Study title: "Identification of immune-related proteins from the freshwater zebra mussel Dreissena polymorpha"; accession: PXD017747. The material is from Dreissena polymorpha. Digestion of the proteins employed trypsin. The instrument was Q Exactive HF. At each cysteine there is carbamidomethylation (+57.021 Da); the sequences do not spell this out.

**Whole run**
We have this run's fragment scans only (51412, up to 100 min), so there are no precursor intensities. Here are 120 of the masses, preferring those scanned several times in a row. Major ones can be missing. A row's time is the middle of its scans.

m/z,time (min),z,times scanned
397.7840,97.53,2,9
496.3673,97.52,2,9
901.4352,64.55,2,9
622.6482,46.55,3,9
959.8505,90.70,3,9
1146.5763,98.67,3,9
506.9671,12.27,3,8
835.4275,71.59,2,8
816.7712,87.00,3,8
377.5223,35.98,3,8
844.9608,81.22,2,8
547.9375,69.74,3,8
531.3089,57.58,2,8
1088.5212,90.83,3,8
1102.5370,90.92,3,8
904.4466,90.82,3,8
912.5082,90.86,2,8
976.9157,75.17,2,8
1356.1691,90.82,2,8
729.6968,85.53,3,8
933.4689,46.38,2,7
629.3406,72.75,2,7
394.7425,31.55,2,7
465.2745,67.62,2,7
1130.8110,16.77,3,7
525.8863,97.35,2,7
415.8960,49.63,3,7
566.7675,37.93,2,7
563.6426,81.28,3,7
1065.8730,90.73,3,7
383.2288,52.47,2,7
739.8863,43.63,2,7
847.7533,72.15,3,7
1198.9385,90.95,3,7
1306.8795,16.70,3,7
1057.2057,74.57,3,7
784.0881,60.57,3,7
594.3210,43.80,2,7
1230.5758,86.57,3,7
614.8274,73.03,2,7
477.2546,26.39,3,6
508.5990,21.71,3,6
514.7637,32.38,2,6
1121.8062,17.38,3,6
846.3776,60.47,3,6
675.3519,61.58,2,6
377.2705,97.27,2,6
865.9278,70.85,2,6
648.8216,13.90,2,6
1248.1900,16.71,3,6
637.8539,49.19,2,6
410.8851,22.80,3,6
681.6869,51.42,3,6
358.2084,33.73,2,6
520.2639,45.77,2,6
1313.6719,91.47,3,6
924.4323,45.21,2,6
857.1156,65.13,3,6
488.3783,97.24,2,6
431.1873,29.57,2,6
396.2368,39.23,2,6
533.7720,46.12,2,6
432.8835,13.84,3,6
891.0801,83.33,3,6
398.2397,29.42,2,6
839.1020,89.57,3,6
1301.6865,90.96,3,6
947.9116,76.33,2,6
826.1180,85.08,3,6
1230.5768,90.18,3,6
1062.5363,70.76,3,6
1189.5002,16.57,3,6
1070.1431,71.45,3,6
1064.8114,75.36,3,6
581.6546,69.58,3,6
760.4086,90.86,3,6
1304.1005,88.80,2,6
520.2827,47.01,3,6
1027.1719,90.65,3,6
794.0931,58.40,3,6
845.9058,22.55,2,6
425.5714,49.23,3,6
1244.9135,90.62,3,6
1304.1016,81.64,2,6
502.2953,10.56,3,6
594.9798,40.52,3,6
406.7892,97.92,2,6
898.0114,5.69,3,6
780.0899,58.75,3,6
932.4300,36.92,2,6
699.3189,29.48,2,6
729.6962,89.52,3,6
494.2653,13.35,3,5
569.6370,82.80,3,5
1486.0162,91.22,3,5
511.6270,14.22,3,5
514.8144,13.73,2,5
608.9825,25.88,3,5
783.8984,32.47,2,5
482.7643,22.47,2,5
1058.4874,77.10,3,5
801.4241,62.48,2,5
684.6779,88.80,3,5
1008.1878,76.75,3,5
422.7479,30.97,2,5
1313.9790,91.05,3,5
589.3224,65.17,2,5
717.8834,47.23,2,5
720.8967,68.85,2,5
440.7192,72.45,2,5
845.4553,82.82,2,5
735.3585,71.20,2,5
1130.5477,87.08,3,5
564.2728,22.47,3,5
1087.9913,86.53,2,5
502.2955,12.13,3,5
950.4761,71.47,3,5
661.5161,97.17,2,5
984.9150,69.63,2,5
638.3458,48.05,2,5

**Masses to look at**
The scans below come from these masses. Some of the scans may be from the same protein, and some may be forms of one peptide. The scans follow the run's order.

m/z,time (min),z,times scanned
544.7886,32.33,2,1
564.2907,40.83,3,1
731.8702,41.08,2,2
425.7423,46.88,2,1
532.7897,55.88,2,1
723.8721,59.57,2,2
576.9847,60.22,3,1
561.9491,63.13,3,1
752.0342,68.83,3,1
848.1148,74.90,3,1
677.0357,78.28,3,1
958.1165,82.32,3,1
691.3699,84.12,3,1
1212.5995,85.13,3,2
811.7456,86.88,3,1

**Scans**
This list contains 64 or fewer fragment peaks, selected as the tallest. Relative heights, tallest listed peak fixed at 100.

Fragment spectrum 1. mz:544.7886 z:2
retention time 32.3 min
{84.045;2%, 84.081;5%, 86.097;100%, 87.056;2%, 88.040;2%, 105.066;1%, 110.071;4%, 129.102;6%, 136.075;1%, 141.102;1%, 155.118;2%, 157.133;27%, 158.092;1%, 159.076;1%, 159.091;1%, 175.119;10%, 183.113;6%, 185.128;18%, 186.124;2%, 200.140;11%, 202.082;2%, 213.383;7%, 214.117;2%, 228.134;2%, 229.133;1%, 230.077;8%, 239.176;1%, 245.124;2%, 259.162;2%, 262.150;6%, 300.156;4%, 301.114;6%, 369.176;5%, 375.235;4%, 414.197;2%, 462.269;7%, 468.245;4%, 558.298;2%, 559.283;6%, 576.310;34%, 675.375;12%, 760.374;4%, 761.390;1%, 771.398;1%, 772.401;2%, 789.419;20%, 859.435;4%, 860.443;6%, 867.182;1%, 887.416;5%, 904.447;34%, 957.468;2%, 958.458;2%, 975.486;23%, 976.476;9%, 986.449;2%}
Identified fragments: 86.097: L/I immonium; 87.056: N immonium; 88.040: D immonium; 157.133: a2; 158.092: y1-NH3; 175.119: y1; 185.128: b2; 186.124: int NV-CO; 202.082: int NS; 214.117: int NV; 230.077: int DN; 245.124: y2-NH3; 262.150: y2; 300.156: b3; 301.114: int ADN; 375.235: y3; 414.197: b4; 462.269: y4; 558.298: y5-H2O; 559.283: y5-NH3; 576.310: y5; 675.375: y6; 772.401: y7-NH3; 789.419: y7; 887.416: y8-NH3; 904.447: y8; 957.468: y9-H2O; 958.458: y9-NH3; 975.486: y9
Plausible peptides: {"IADNVNSLSR": "99%"}

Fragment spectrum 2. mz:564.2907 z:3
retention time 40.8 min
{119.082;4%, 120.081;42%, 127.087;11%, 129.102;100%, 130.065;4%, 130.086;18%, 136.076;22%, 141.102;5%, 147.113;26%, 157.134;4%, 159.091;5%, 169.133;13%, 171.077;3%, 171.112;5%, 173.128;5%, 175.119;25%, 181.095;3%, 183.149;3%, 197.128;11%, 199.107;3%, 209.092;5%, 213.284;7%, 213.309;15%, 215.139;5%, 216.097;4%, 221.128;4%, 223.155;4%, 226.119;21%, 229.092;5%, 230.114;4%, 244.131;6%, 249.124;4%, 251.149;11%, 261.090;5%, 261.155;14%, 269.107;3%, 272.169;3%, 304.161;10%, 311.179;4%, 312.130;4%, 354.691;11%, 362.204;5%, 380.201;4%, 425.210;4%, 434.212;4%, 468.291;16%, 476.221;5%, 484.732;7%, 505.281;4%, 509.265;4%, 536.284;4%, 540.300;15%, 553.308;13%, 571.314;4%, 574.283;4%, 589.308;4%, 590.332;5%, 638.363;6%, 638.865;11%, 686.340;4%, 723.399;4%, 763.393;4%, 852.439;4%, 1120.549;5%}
Identified fragments: 120.081: F immonium; 129.102: y1-H2O; 130.086: y1-NH3; 147.113: y1; 226.119: b2-NH3; 244.131: y2-NH3; 261.155: y2; 354.691: b6(2+); 362.204: y3; 476.221: b8-NH3(2+); 484.732: b8(2+); 509.265: y4; 553.308: b5-H2O; 571.314: b5; 723.399: y6; 852.439: y7; 1120.549: y9
Plausible peptides: {"KNNTIHMELTFTNK": "99%"}

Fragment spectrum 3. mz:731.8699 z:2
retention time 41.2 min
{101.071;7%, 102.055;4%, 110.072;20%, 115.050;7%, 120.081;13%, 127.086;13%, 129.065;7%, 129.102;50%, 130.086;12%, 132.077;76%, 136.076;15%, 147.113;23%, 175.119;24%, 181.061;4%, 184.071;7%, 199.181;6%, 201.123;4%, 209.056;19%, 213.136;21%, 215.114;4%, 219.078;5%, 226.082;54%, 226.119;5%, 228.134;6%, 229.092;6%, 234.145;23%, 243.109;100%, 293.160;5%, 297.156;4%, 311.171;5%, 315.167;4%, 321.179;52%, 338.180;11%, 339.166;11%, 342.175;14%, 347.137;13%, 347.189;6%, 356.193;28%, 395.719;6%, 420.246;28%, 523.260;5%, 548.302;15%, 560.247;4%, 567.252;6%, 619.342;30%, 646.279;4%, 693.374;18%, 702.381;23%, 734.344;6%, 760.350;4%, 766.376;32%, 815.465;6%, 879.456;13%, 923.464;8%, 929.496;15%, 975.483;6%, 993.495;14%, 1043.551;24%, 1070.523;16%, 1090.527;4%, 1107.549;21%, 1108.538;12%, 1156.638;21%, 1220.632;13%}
Identified fragments: 101.071: Q immonium; 129.102: y1-H2O; 130.086: y1-NH3; 147.113: y1; 215.114: a2; 219.078: int M[Oxidation]A; 226.082: b2-NH3; 228.134: int LN; 229.092: int NN; 234.145: y2; 243.109: b2; 297.156: int QVS-H2O; 315.167: int QVS; 321.179: y3; 338.180: b3-H2O; 339.166: b3-NH3; 342.175: int LNN; 347.137: int M[Oxidation]AQ; 356.193: b3; 420.246: y4; 548.302: y5; 567.252: b5-NH3; 619.342: y6; 702.381: y7-CH4SO; 766.376: y7; 815.465: y8-CH4SO; 879.456: y8; 993.495: y9; 1043.551: y10-CH4SO; 1090.527: y10-NH3; 1107.549: y10; 1156.638: y11-CH4SO; 1220.632: y11
Plausible peptides: {"NQLNNIM[Oxidation]AQVSSK": "99%"}

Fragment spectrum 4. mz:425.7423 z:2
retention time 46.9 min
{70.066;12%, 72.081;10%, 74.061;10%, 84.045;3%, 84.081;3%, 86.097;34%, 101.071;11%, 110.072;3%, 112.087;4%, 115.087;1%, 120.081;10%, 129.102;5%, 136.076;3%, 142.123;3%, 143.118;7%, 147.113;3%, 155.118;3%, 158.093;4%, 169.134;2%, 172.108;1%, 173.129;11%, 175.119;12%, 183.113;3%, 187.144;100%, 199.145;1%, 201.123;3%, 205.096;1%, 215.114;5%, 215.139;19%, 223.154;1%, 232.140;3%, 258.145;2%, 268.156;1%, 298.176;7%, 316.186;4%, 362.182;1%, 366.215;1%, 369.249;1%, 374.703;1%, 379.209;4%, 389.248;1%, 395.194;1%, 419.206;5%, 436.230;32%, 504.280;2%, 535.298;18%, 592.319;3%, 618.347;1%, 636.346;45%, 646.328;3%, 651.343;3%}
Identified fragments: 72.081: V immonium; 74.061: a1; 86.097: L/I immonium; 112.087: R-NH3 immonium; 120.081: F immonium; 158.093: y1-NH3; 173.129: int TV-CO; 175.119: y1; 183.113: int TV-H2O; 187.144: a2; 201.123: int TV; 205.096: int GF; 215.114: y2-NH3; 215.139: b2; 232.140: y2; 258.145: int TVG; 268.156: y5(2+); 298.176: b3-H2O; 316.186: b3; 362.182: y3-NH3; 366.215: y7-H2O(2+); 379.209: y3; 419.206: y4-NH3; 436.230: y4; 535.298: y5; 636.346: y6
Plausible peptides: {"TLTVGFGR": "99%"}

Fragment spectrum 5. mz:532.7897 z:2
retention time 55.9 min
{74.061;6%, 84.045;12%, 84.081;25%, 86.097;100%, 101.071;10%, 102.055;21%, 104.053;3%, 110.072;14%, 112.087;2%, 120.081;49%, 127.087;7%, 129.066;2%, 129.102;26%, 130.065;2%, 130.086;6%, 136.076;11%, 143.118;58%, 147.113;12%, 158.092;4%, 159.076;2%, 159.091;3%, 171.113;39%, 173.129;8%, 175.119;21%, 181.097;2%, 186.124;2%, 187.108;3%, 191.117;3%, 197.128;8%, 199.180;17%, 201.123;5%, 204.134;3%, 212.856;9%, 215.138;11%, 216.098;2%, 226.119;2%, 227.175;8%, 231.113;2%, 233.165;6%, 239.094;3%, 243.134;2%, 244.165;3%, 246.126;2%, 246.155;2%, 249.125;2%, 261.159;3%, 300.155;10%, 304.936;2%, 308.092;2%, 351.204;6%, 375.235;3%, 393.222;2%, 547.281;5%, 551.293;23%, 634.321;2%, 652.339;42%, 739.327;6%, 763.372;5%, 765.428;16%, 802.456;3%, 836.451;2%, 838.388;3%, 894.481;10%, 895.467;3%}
Identified fragments: 74.061: T immonium; 84.045: E-H2O immonium; 86.097: L/I immonium; 102.055: E immonium; 112.087: R-NH3 immonium; 120.081: F immonium; 143.118: a2; 158.092: y1-NH3; 159.076: int TG; 171.113: b2; 175.119: y1; 197.128: int IT-H2O; 215.138: int IT; 231.113: int TF-H2O; 243.134: int LE; 246.155: y2; 249.125: int TF; 300.155: b3; 393.222: y3; 551.293: y5; 652.339: y6; 765.428: y7
Plausible peptides: {"GLEITGTFAR": "99%"}

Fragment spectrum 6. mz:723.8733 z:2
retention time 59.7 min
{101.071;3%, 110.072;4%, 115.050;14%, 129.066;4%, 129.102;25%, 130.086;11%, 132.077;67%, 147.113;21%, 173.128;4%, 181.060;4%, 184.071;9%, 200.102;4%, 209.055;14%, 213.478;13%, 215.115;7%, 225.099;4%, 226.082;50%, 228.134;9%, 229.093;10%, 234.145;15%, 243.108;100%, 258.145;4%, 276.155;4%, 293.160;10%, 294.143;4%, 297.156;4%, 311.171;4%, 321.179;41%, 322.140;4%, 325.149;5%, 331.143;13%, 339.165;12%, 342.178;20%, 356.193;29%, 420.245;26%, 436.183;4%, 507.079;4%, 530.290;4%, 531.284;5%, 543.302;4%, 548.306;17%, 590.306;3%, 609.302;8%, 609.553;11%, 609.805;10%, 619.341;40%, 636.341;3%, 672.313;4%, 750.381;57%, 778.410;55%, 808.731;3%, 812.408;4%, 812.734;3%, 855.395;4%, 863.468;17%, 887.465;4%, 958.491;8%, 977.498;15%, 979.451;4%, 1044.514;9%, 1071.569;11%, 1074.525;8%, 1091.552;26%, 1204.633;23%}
Relative to scan 3, the neutral mass is about 15.99 Da lighter. The peaks in common include that scan's b2, b3, y1, y2, y3, y4, y5 and y6. Moved by the same mass: that scan's y7 to 750.381, y8 to 863.468, y9 to 977.498, y10 to 1091.552, y11 to 1204.633.
Identified fragments: 101.071: Q immonium; 129.102: y1-H2O; 130.086: y1-NH3; 147.113: y1; 200.102: int AQ; 215.115: a2; 225.099: b2-H2O; 226.082: b2-NH3; 228.134: int LN; 229.093: int NN; 234.145: y2; 243.108: b2; 321.179: y3; 331.143: int MAQ; 339.165: b3-NH3; 342.178: int LNN; 356.193: b3; 420.245: y4; 530.290: y5-H2O; 548.306: y5; 619.341: y6; 750.381: y7; 863.468: y8; 977.498: y9; 1074.525: y10-NH3; 1091.552: y10; 1204.633: y11
Plausible peptides: {"NQLNNIMAQVSSK": "99%"}

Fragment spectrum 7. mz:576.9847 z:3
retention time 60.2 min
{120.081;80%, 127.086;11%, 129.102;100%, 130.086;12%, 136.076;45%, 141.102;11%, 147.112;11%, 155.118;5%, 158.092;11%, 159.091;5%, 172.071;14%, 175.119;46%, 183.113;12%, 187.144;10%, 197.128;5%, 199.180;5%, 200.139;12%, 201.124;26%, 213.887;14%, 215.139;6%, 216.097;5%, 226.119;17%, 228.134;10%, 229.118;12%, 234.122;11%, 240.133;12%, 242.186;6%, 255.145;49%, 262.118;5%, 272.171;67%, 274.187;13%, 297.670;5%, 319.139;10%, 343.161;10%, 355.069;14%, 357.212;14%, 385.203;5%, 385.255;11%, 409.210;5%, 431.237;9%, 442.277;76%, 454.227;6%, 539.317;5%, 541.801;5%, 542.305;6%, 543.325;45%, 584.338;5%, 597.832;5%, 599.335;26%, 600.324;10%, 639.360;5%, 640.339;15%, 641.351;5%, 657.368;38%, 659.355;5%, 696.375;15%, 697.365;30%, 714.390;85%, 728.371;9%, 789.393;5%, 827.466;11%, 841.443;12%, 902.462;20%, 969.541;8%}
Identified fragments: 120.081: F immonium; 158.092: y1-NH3; 172.071: int GN; 175.119: y1; 200.139: int LN-CO; 201.124: int DL-CO; 216.097: int NT; 228.134: int LN; 229.118: int DL; 234.122: int NF-CO; 242.186: b2; 255.145: y2-NH3; 262.118: int NF; 272.171: y2; 319.139: int NFG; 343.161: int DLN; 357.212: b3; 385.255: y3; 442.277: y4; 543.325: y5; 584.338: b5; 639.360: y6-H2O; 640.339: y6-NH3; 657.368: y6; 696.375: y7-H2O; 697.365: y7-NH3; 714.390: y7; 827.466: y8; 902.462: b8
Plausible peptides: {"LKDLNFGNLGNTGIPR": "98%"}

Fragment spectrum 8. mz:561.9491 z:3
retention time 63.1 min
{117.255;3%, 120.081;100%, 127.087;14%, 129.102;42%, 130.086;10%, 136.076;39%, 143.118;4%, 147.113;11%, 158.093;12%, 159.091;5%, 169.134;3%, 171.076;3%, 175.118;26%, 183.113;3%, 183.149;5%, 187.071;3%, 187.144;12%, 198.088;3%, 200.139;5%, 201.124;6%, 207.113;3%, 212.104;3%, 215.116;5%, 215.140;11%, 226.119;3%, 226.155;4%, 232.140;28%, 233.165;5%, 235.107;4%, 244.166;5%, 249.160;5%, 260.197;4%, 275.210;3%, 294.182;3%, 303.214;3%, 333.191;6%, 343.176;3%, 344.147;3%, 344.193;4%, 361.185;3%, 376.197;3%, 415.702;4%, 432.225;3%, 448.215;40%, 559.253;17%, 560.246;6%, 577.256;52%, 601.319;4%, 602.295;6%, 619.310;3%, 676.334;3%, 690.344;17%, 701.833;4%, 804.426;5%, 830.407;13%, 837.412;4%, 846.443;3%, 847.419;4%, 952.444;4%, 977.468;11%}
Identified fragments: 120.081: F immonium; 158.093: y1-NH3; 175.118: y1; 187.071: int EG; 215.116: y2-NH3; 232.140: y2; 333.191: b3; 343.176: y3-H2O; 344.147: int DID; 361.185: y3; 376.197: int GFK[Carbamyl]; 415.702: b7-NH3(2+); 448.215: y4; 559.253: y5-H2O; 577.256: y5; 601.319: b5-H2O; 602.295: b5-NH3; 619.310: b5; 676.334: y11(2+); 690.344: y6; 830.407: b7-NH3; 837.412: y7; 847.419: b7; 952.444: y8; 977.468: b8-NH3
Plausible peptides: {"KGFK[Carbamyl]DIDFLESEGR": "70%", "[Carbamyl]-KGFKDIDFLESEGR": "10%", "K[Carbamyl]GFKDIDFLESEGR": "5%"}

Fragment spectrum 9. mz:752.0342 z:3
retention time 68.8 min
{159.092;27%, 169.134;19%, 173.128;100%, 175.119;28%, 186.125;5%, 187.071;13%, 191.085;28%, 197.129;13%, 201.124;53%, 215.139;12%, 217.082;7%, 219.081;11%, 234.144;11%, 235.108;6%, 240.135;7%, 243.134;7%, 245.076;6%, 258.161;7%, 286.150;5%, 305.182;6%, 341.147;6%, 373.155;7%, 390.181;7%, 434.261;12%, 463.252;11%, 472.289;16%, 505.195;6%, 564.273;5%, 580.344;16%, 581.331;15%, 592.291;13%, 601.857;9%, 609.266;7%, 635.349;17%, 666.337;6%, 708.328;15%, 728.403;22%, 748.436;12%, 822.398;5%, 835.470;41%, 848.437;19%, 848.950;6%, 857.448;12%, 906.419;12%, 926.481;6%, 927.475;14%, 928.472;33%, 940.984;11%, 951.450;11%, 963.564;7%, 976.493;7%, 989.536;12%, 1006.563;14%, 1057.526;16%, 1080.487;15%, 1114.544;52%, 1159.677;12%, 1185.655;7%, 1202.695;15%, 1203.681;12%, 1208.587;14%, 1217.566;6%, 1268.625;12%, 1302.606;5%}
Identified fragments: 173.128: a2; 201.124: b2; 234.144: y2; 305.182: y3; 463.252: y5; 505.195: int LEM[Oxidation]D; 592.291: y6; 708.328: b12-NH3(2+); 822.398: y8; 906.419: y16(2+); 951.450: y9; 1080.487: y10; 1208.587: y11
Plausible peptides: {"SLLEM[Oxidation]DLEVKEEMVESAASK": "99%"}

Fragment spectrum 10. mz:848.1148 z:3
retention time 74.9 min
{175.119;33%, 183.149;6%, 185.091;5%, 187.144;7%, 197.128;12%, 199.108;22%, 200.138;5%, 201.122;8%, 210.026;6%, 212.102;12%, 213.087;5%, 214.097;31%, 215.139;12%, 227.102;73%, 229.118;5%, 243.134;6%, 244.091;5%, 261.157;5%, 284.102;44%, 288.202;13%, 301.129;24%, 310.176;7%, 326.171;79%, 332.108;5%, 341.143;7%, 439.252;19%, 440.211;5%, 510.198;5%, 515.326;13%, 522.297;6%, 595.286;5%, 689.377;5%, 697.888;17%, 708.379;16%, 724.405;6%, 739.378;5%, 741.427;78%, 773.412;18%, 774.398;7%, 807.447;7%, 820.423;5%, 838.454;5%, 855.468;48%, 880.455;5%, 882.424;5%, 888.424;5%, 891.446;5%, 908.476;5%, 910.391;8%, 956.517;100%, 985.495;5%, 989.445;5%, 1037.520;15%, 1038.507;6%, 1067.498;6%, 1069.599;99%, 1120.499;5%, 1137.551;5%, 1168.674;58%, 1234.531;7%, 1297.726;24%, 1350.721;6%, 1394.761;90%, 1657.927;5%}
Identified fragments: nothing assigned
Plausible peptides: unknown
Seems to contain ions of: WNPEVITNPENIIR/2 at m/z 847.95, with 175.119: y1; 288.202: y2; 301.129: b2; 515.326: y4; 739.378: b6; 741.427: y6; 855.468: y7; 956.517: y8; 1069.599: y9; 1168.674: y10; 1394.761: y12

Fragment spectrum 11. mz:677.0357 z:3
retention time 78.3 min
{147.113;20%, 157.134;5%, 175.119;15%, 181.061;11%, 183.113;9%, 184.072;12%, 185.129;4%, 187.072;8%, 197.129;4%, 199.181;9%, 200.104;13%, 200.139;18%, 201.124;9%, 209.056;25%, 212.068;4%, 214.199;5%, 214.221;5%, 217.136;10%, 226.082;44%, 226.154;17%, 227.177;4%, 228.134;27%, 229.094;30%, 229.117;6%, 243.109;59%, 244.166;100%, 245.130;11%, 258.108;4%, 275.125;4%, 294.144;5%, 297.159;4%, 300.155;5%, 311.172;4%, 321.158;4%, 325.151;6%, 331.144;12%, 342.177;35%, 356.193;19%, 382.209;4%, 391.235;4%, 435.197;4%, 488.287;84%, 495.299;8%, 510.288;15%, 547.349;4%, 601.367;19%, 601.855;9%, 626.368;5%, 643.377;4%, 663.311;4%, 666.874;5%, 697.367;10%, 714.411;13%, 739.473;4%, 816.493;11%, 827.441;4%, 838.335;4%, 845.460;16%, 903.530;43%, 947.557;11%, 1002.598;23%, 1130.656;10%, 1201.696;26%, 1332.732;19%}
Compared with scan 6, this peptide measures about 582.35 Da heavier. The peaks in common include scan 6's b2, b3 and y1. Moved by the same mass: scan 6's y2 to 816.493 (y7 here), y3 to 903.530 (y8 here), y4 to 1002.598 (y9 here), y5 to 1130.656 (y10 here), y6 to 1201.696 (y11 here).
Identified fragments: 147.113: y1; 200.104: int AQ; 200.139: int LN-CO; 217.136: int IM-CO; 226.082: b2-NH3; 226.154: y2-H2O; 228.134: int LN; 229.094: int NN; 243.109: b2; 244.166: y2; 245.130: int IM; 331.144: int MAQ; 342.177: int LNN; 356.193: b3; 391.235: y3; 488.287: y4; 601.367: y5; 666.874: y12(2+); 697.367: b6; 714.411: y13-H2O(2+); 816.493: y7; 903.530: y8; 1002.598: y9; 1130.656: y10; 1201.696: y11; 1332.732: y12
Plausible peptides: {"NQLNNIMAQVSSKIPFPK": "99%"}

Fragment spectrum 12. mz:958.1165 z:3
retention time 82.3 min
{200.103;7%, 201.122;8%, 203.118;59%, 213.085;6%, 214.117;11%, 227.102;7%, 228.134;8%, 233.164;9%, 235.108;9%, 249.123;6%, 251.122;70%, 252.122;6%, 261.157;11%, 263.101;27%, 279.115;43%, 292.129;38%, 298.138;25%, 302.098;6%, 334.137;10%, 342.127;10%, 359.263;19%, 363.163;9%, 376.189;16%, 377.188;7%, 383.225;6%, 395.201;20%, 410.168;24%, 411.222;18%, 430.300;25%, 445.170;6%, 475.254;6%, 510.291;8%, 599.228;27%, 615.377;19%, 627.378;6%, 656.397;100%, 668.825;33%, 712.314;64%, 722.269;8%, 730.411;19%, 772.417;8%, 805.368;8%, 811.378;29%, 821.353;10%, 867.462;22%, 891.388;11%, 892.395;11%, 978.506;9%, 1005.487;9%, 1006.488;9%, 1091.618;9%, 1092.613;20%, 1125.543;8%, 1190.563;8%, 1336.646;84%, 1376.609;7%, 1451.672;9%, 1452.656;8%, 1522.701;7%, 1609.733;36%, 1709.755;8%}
Identified fragments: 251.122: a2; 279.115: b2; 334.137: int AFD; 342.127: int PDE; 363.163: int YQA; 410.168: int FDF; 475.254: int DFLV; 615.377: y6; 668.825: y12(2+); 722.269: int PDEQHD; 730.411: y7; 805.368: y15(2+); 867.462: y8; 978.506: y9-NH3; 1336.646: y12; 1451.672: y13; 1522.701: y14; 1609.733: y15
Plausible peptides: {"FMYQAFDFLVSADPDEQHDLGANLK picked at isotope +1": "90%"}

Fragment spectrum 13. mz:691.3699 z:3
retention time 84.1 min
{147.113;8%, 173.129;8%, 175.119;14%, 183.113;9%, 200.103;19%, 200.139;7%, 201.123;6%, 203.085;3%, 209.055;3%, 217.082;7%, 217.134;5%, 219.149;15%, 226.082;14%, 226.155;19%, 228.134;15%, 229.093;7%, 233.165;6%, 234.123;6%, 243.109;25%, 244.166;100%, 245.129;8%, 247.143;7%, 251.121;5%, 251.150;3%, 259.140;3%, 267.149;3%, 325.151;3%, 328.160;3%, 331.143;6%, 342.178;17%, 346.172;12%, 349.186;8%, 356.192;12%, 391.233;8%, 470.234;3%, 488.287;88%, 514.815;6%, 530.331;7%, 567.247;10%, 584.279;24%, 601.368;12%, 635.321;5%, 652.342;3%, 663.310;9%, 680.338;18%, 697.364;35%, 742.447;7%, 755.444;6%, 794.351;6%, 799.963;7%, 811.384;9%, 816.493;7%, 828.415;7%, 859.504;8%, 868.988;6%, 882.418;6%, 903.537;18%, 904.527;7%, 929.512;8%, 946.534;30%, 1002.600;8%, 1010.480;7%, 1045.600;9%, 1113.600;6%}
Against scan 11, this peptide measures about 43.00 Da heavier. Shared peaks include that scan's b2, b3, b6, y1, y2, y3, y4 and y5. Moved by the same mass: that scan's y7 to 859.504, y8 to 946.534, y9 to 1045.600.
Identified fragments: 147.113: y1; 200.103: int AQ; 200.139: int LN-CO; 203.085: int MA; 217.134: int PF-CO; 226.082: b2-NH3; 226.155: y2-H2O; 228.134: int LN; 229.093: int NN; 243.109: b2; 244.166: y2; 245.129: int PF; 259.140: int SK[Carbamyl]; 328.160: int SSK[Carbamyl]-H2O; 331.143: int MAQ; 342.178: int LNN; 346.172: int SSK[Carbamyl]; 356.192: b3; 391.233: y3; 470.234: b4; 488.287: y4; 567.247: b5-NH3; 584.279: b5; 601.368: y5; 680.338: b6-NH3; 697.364: b6; 755.444: y6-NH3; 811.384: b7-NH3; 859.504: y7; 882.418: b8-NH3; 929.512: y8-NH3; 946.534: y8; 1010.480: b9-NH3; 1045.600: y9
Plausible peptides: {"NQLNNIMAQVSSK[Carbamyl]IPFPK": "90%"}

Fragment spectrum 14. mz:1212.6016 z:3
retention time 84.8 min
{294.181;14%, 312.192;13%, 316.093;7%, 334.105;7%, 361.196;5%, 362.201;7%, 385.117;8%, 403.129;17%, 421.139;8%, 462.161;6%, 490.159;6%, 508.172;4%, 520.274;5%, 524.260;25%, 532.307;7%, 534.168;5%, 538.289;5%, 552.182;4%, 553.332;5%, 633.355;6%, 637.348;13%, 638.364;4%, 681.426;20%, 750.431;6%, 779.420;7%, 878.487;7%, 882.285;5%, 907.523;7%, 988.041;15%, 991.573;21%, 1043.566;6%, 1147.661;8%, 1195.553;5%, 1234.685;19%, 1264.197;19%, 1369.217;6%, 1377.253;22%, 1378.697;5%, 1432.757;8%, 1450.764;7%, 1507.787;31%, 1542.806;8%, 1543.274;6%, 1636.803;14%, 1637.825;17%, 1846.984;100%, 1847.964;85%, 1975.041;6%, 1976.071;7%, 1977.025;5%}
Identified fragments: 294.181: int PLT-H2O; 312.192: int PLT; 316.093: b3-H2O; 334.105: b3; 361.196: y2; 403.129: b4-H2O; 421.139: b4; 462.161: int MSDQ; 524.260: y3; 534.168: b5-H2O; 538.289: int PEPLT; 552.182: b5; 553.332: int PLTLQ; 637.348: y4; 681.426: int PLTLQK; 750.431: y5; 878.487: y6; 882.285: b8; 988.041: y17(2+); 991.573: y7; 1043.566: y18-NH3(2+); 1147.661: y9; 1234.685: y10; 1264.197: y22(2+); 1377.253: y24(2+); 1432.757: y12-H2O; 1450.764: y12; 1507.787: y13; 1636.803: y14; 1637.825: b30(2+); 1846.984: y16; 1975.041: y17
Plausible peptides: {"DMSSMSDQPEPLTLQKPIEGSESGVLQLIYWR picked at isotope +1": "98%"}

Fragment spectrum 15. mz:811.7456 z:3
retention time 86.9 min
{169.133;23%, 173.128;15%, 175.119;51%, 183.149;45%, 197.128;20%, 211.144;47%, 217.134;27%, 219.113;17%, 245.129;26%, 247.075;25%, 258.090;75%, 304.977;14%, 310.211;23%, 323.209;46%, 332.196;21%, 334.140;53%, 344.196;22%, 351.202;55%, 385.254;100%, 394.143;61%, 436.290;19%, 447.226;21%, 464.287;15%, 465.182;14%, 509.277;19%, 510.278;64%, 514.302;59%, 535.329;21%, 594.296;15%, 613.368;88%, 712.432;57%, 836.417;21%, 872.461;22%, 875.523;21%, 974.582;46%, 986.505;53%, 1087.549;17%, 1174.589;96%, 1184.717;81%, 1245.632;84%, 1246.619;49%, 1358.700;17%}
Identified fragments: 169.133: int PV-CO; 175.119: y1; 183.149: int PL-CO; 197.128: int PV; 211.144: int PL; 217.134: int FP-CO; 219.113: int FA; 245.129: int FP; 247.075: b2; 310.211: int PVL; 332.196: int FAL; 334.140: int DFA; 351.202: int PGPV; 385.254: y3; 394.143: b3; 447.226: int DFAL; 464.287: int PGPVL; 465.182: b4; 514.302: y4; 613.368: y5; 712.432: y6; 872.461: y7; 986.505: y8; 1087.549: y9; 1174.589: y10; 1245.632: y11; 1358.700: y12
Plausible peptides: {"MDFALFPGPVLASTNCVVEPLR": "99%"}

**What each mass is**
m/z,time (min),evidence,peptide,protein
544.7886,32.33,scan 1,IADNVNSLSR,Reticulon-like protein (A0A9D4L6V8)
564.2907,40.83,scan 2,KNNTIHMELTFTNK,Clathrin adaptor alpha/beta/gamma-adaptin appendage Ig-like subdomain domain-containing protein (A0A9D4MXF7)
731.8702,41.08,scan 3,NQLNNIM[Oxidation]AQVSSK,Reticulon-like protein (A0A9D4L6V8)
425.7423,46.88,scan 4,TLTVGFGR,Hydroxylamine reductase (A0A9D4S3U6)
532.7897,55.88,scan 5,GLEITGTFAR,Clathrin adaptor alpha/beta/gamma-adaptin appendage Ig-like subdomain domain-containing protein (A0A9D4MXF7)
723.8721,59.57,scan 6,NQLNNIMAQVSSK,Reticulon-like protein (A0A9D4L6V8)
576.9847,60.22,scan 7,LKDLNFGNLGNTGIPR,Hydroxylamine reductase (A0A9D4S3U6)
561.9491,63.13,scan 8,KGFK[Carbamyl]DIDFLESEGR (site uncertain),Hydroxylamine reductase (A0A9D4S3U6)
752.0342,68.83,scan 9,SLLEM[Oxidation]DLEVKEEMVESAASK,Reticulon-like protein (A0A9D4L6V8)
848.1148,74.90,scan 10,unknown,-
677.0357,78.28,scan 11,NQLNNIMAQVSSKIPFPK,Reticulon-like protein (A0A9D4L6V8)
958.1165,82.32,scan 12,FMYQAFDFLVSADPDEQHDLGANLK picked at isotope +1,Hydroxylamine reductase (A0A9D4S3U6)
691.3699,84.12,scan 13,NQLNNIMAQVSSK[Carbamyl]IPFPK,Reticulon-like protein (A0A9D4L6V8)
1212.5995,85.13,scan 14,DMSSMSDQPEPLTLQKPIEGSESGVLQLIYWR picked at isotope +1,Reticulon-like protein (A0A9D4L6V8)
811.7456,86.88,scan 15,MDFALFPGPVLASTNCVVEPLR,Hydroxylamine reductase (A0A9D4S3U6)

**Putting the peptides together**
- Scans 1, 3, 6, 9, 11, 13 and 14: 5 peptides of Reticulon-like protein (DPMN_095637, A0A9D4L6V8). These scans cover residues 124-155, 218-247 and 314-331 of its 337 residues.
- Scans 2 and 5: 2 peptides of Clathrin adaptor alpha/beta/gamma-adaptin appendage Ig-like subdomain domain-containing protein (DPMN_007483, A0A9D4MXF7). These scans cover residues 32-55 of its 77 residues.
- Scans 4, 7, 8, 12 and 15: 5 peptides of Hydroxylamine reductase (DPMN_015673, A0A9D4S3U6). These scans cover residues 196-209, 258-282, 382-403, 456-463 and 524-539 of its 642 residues.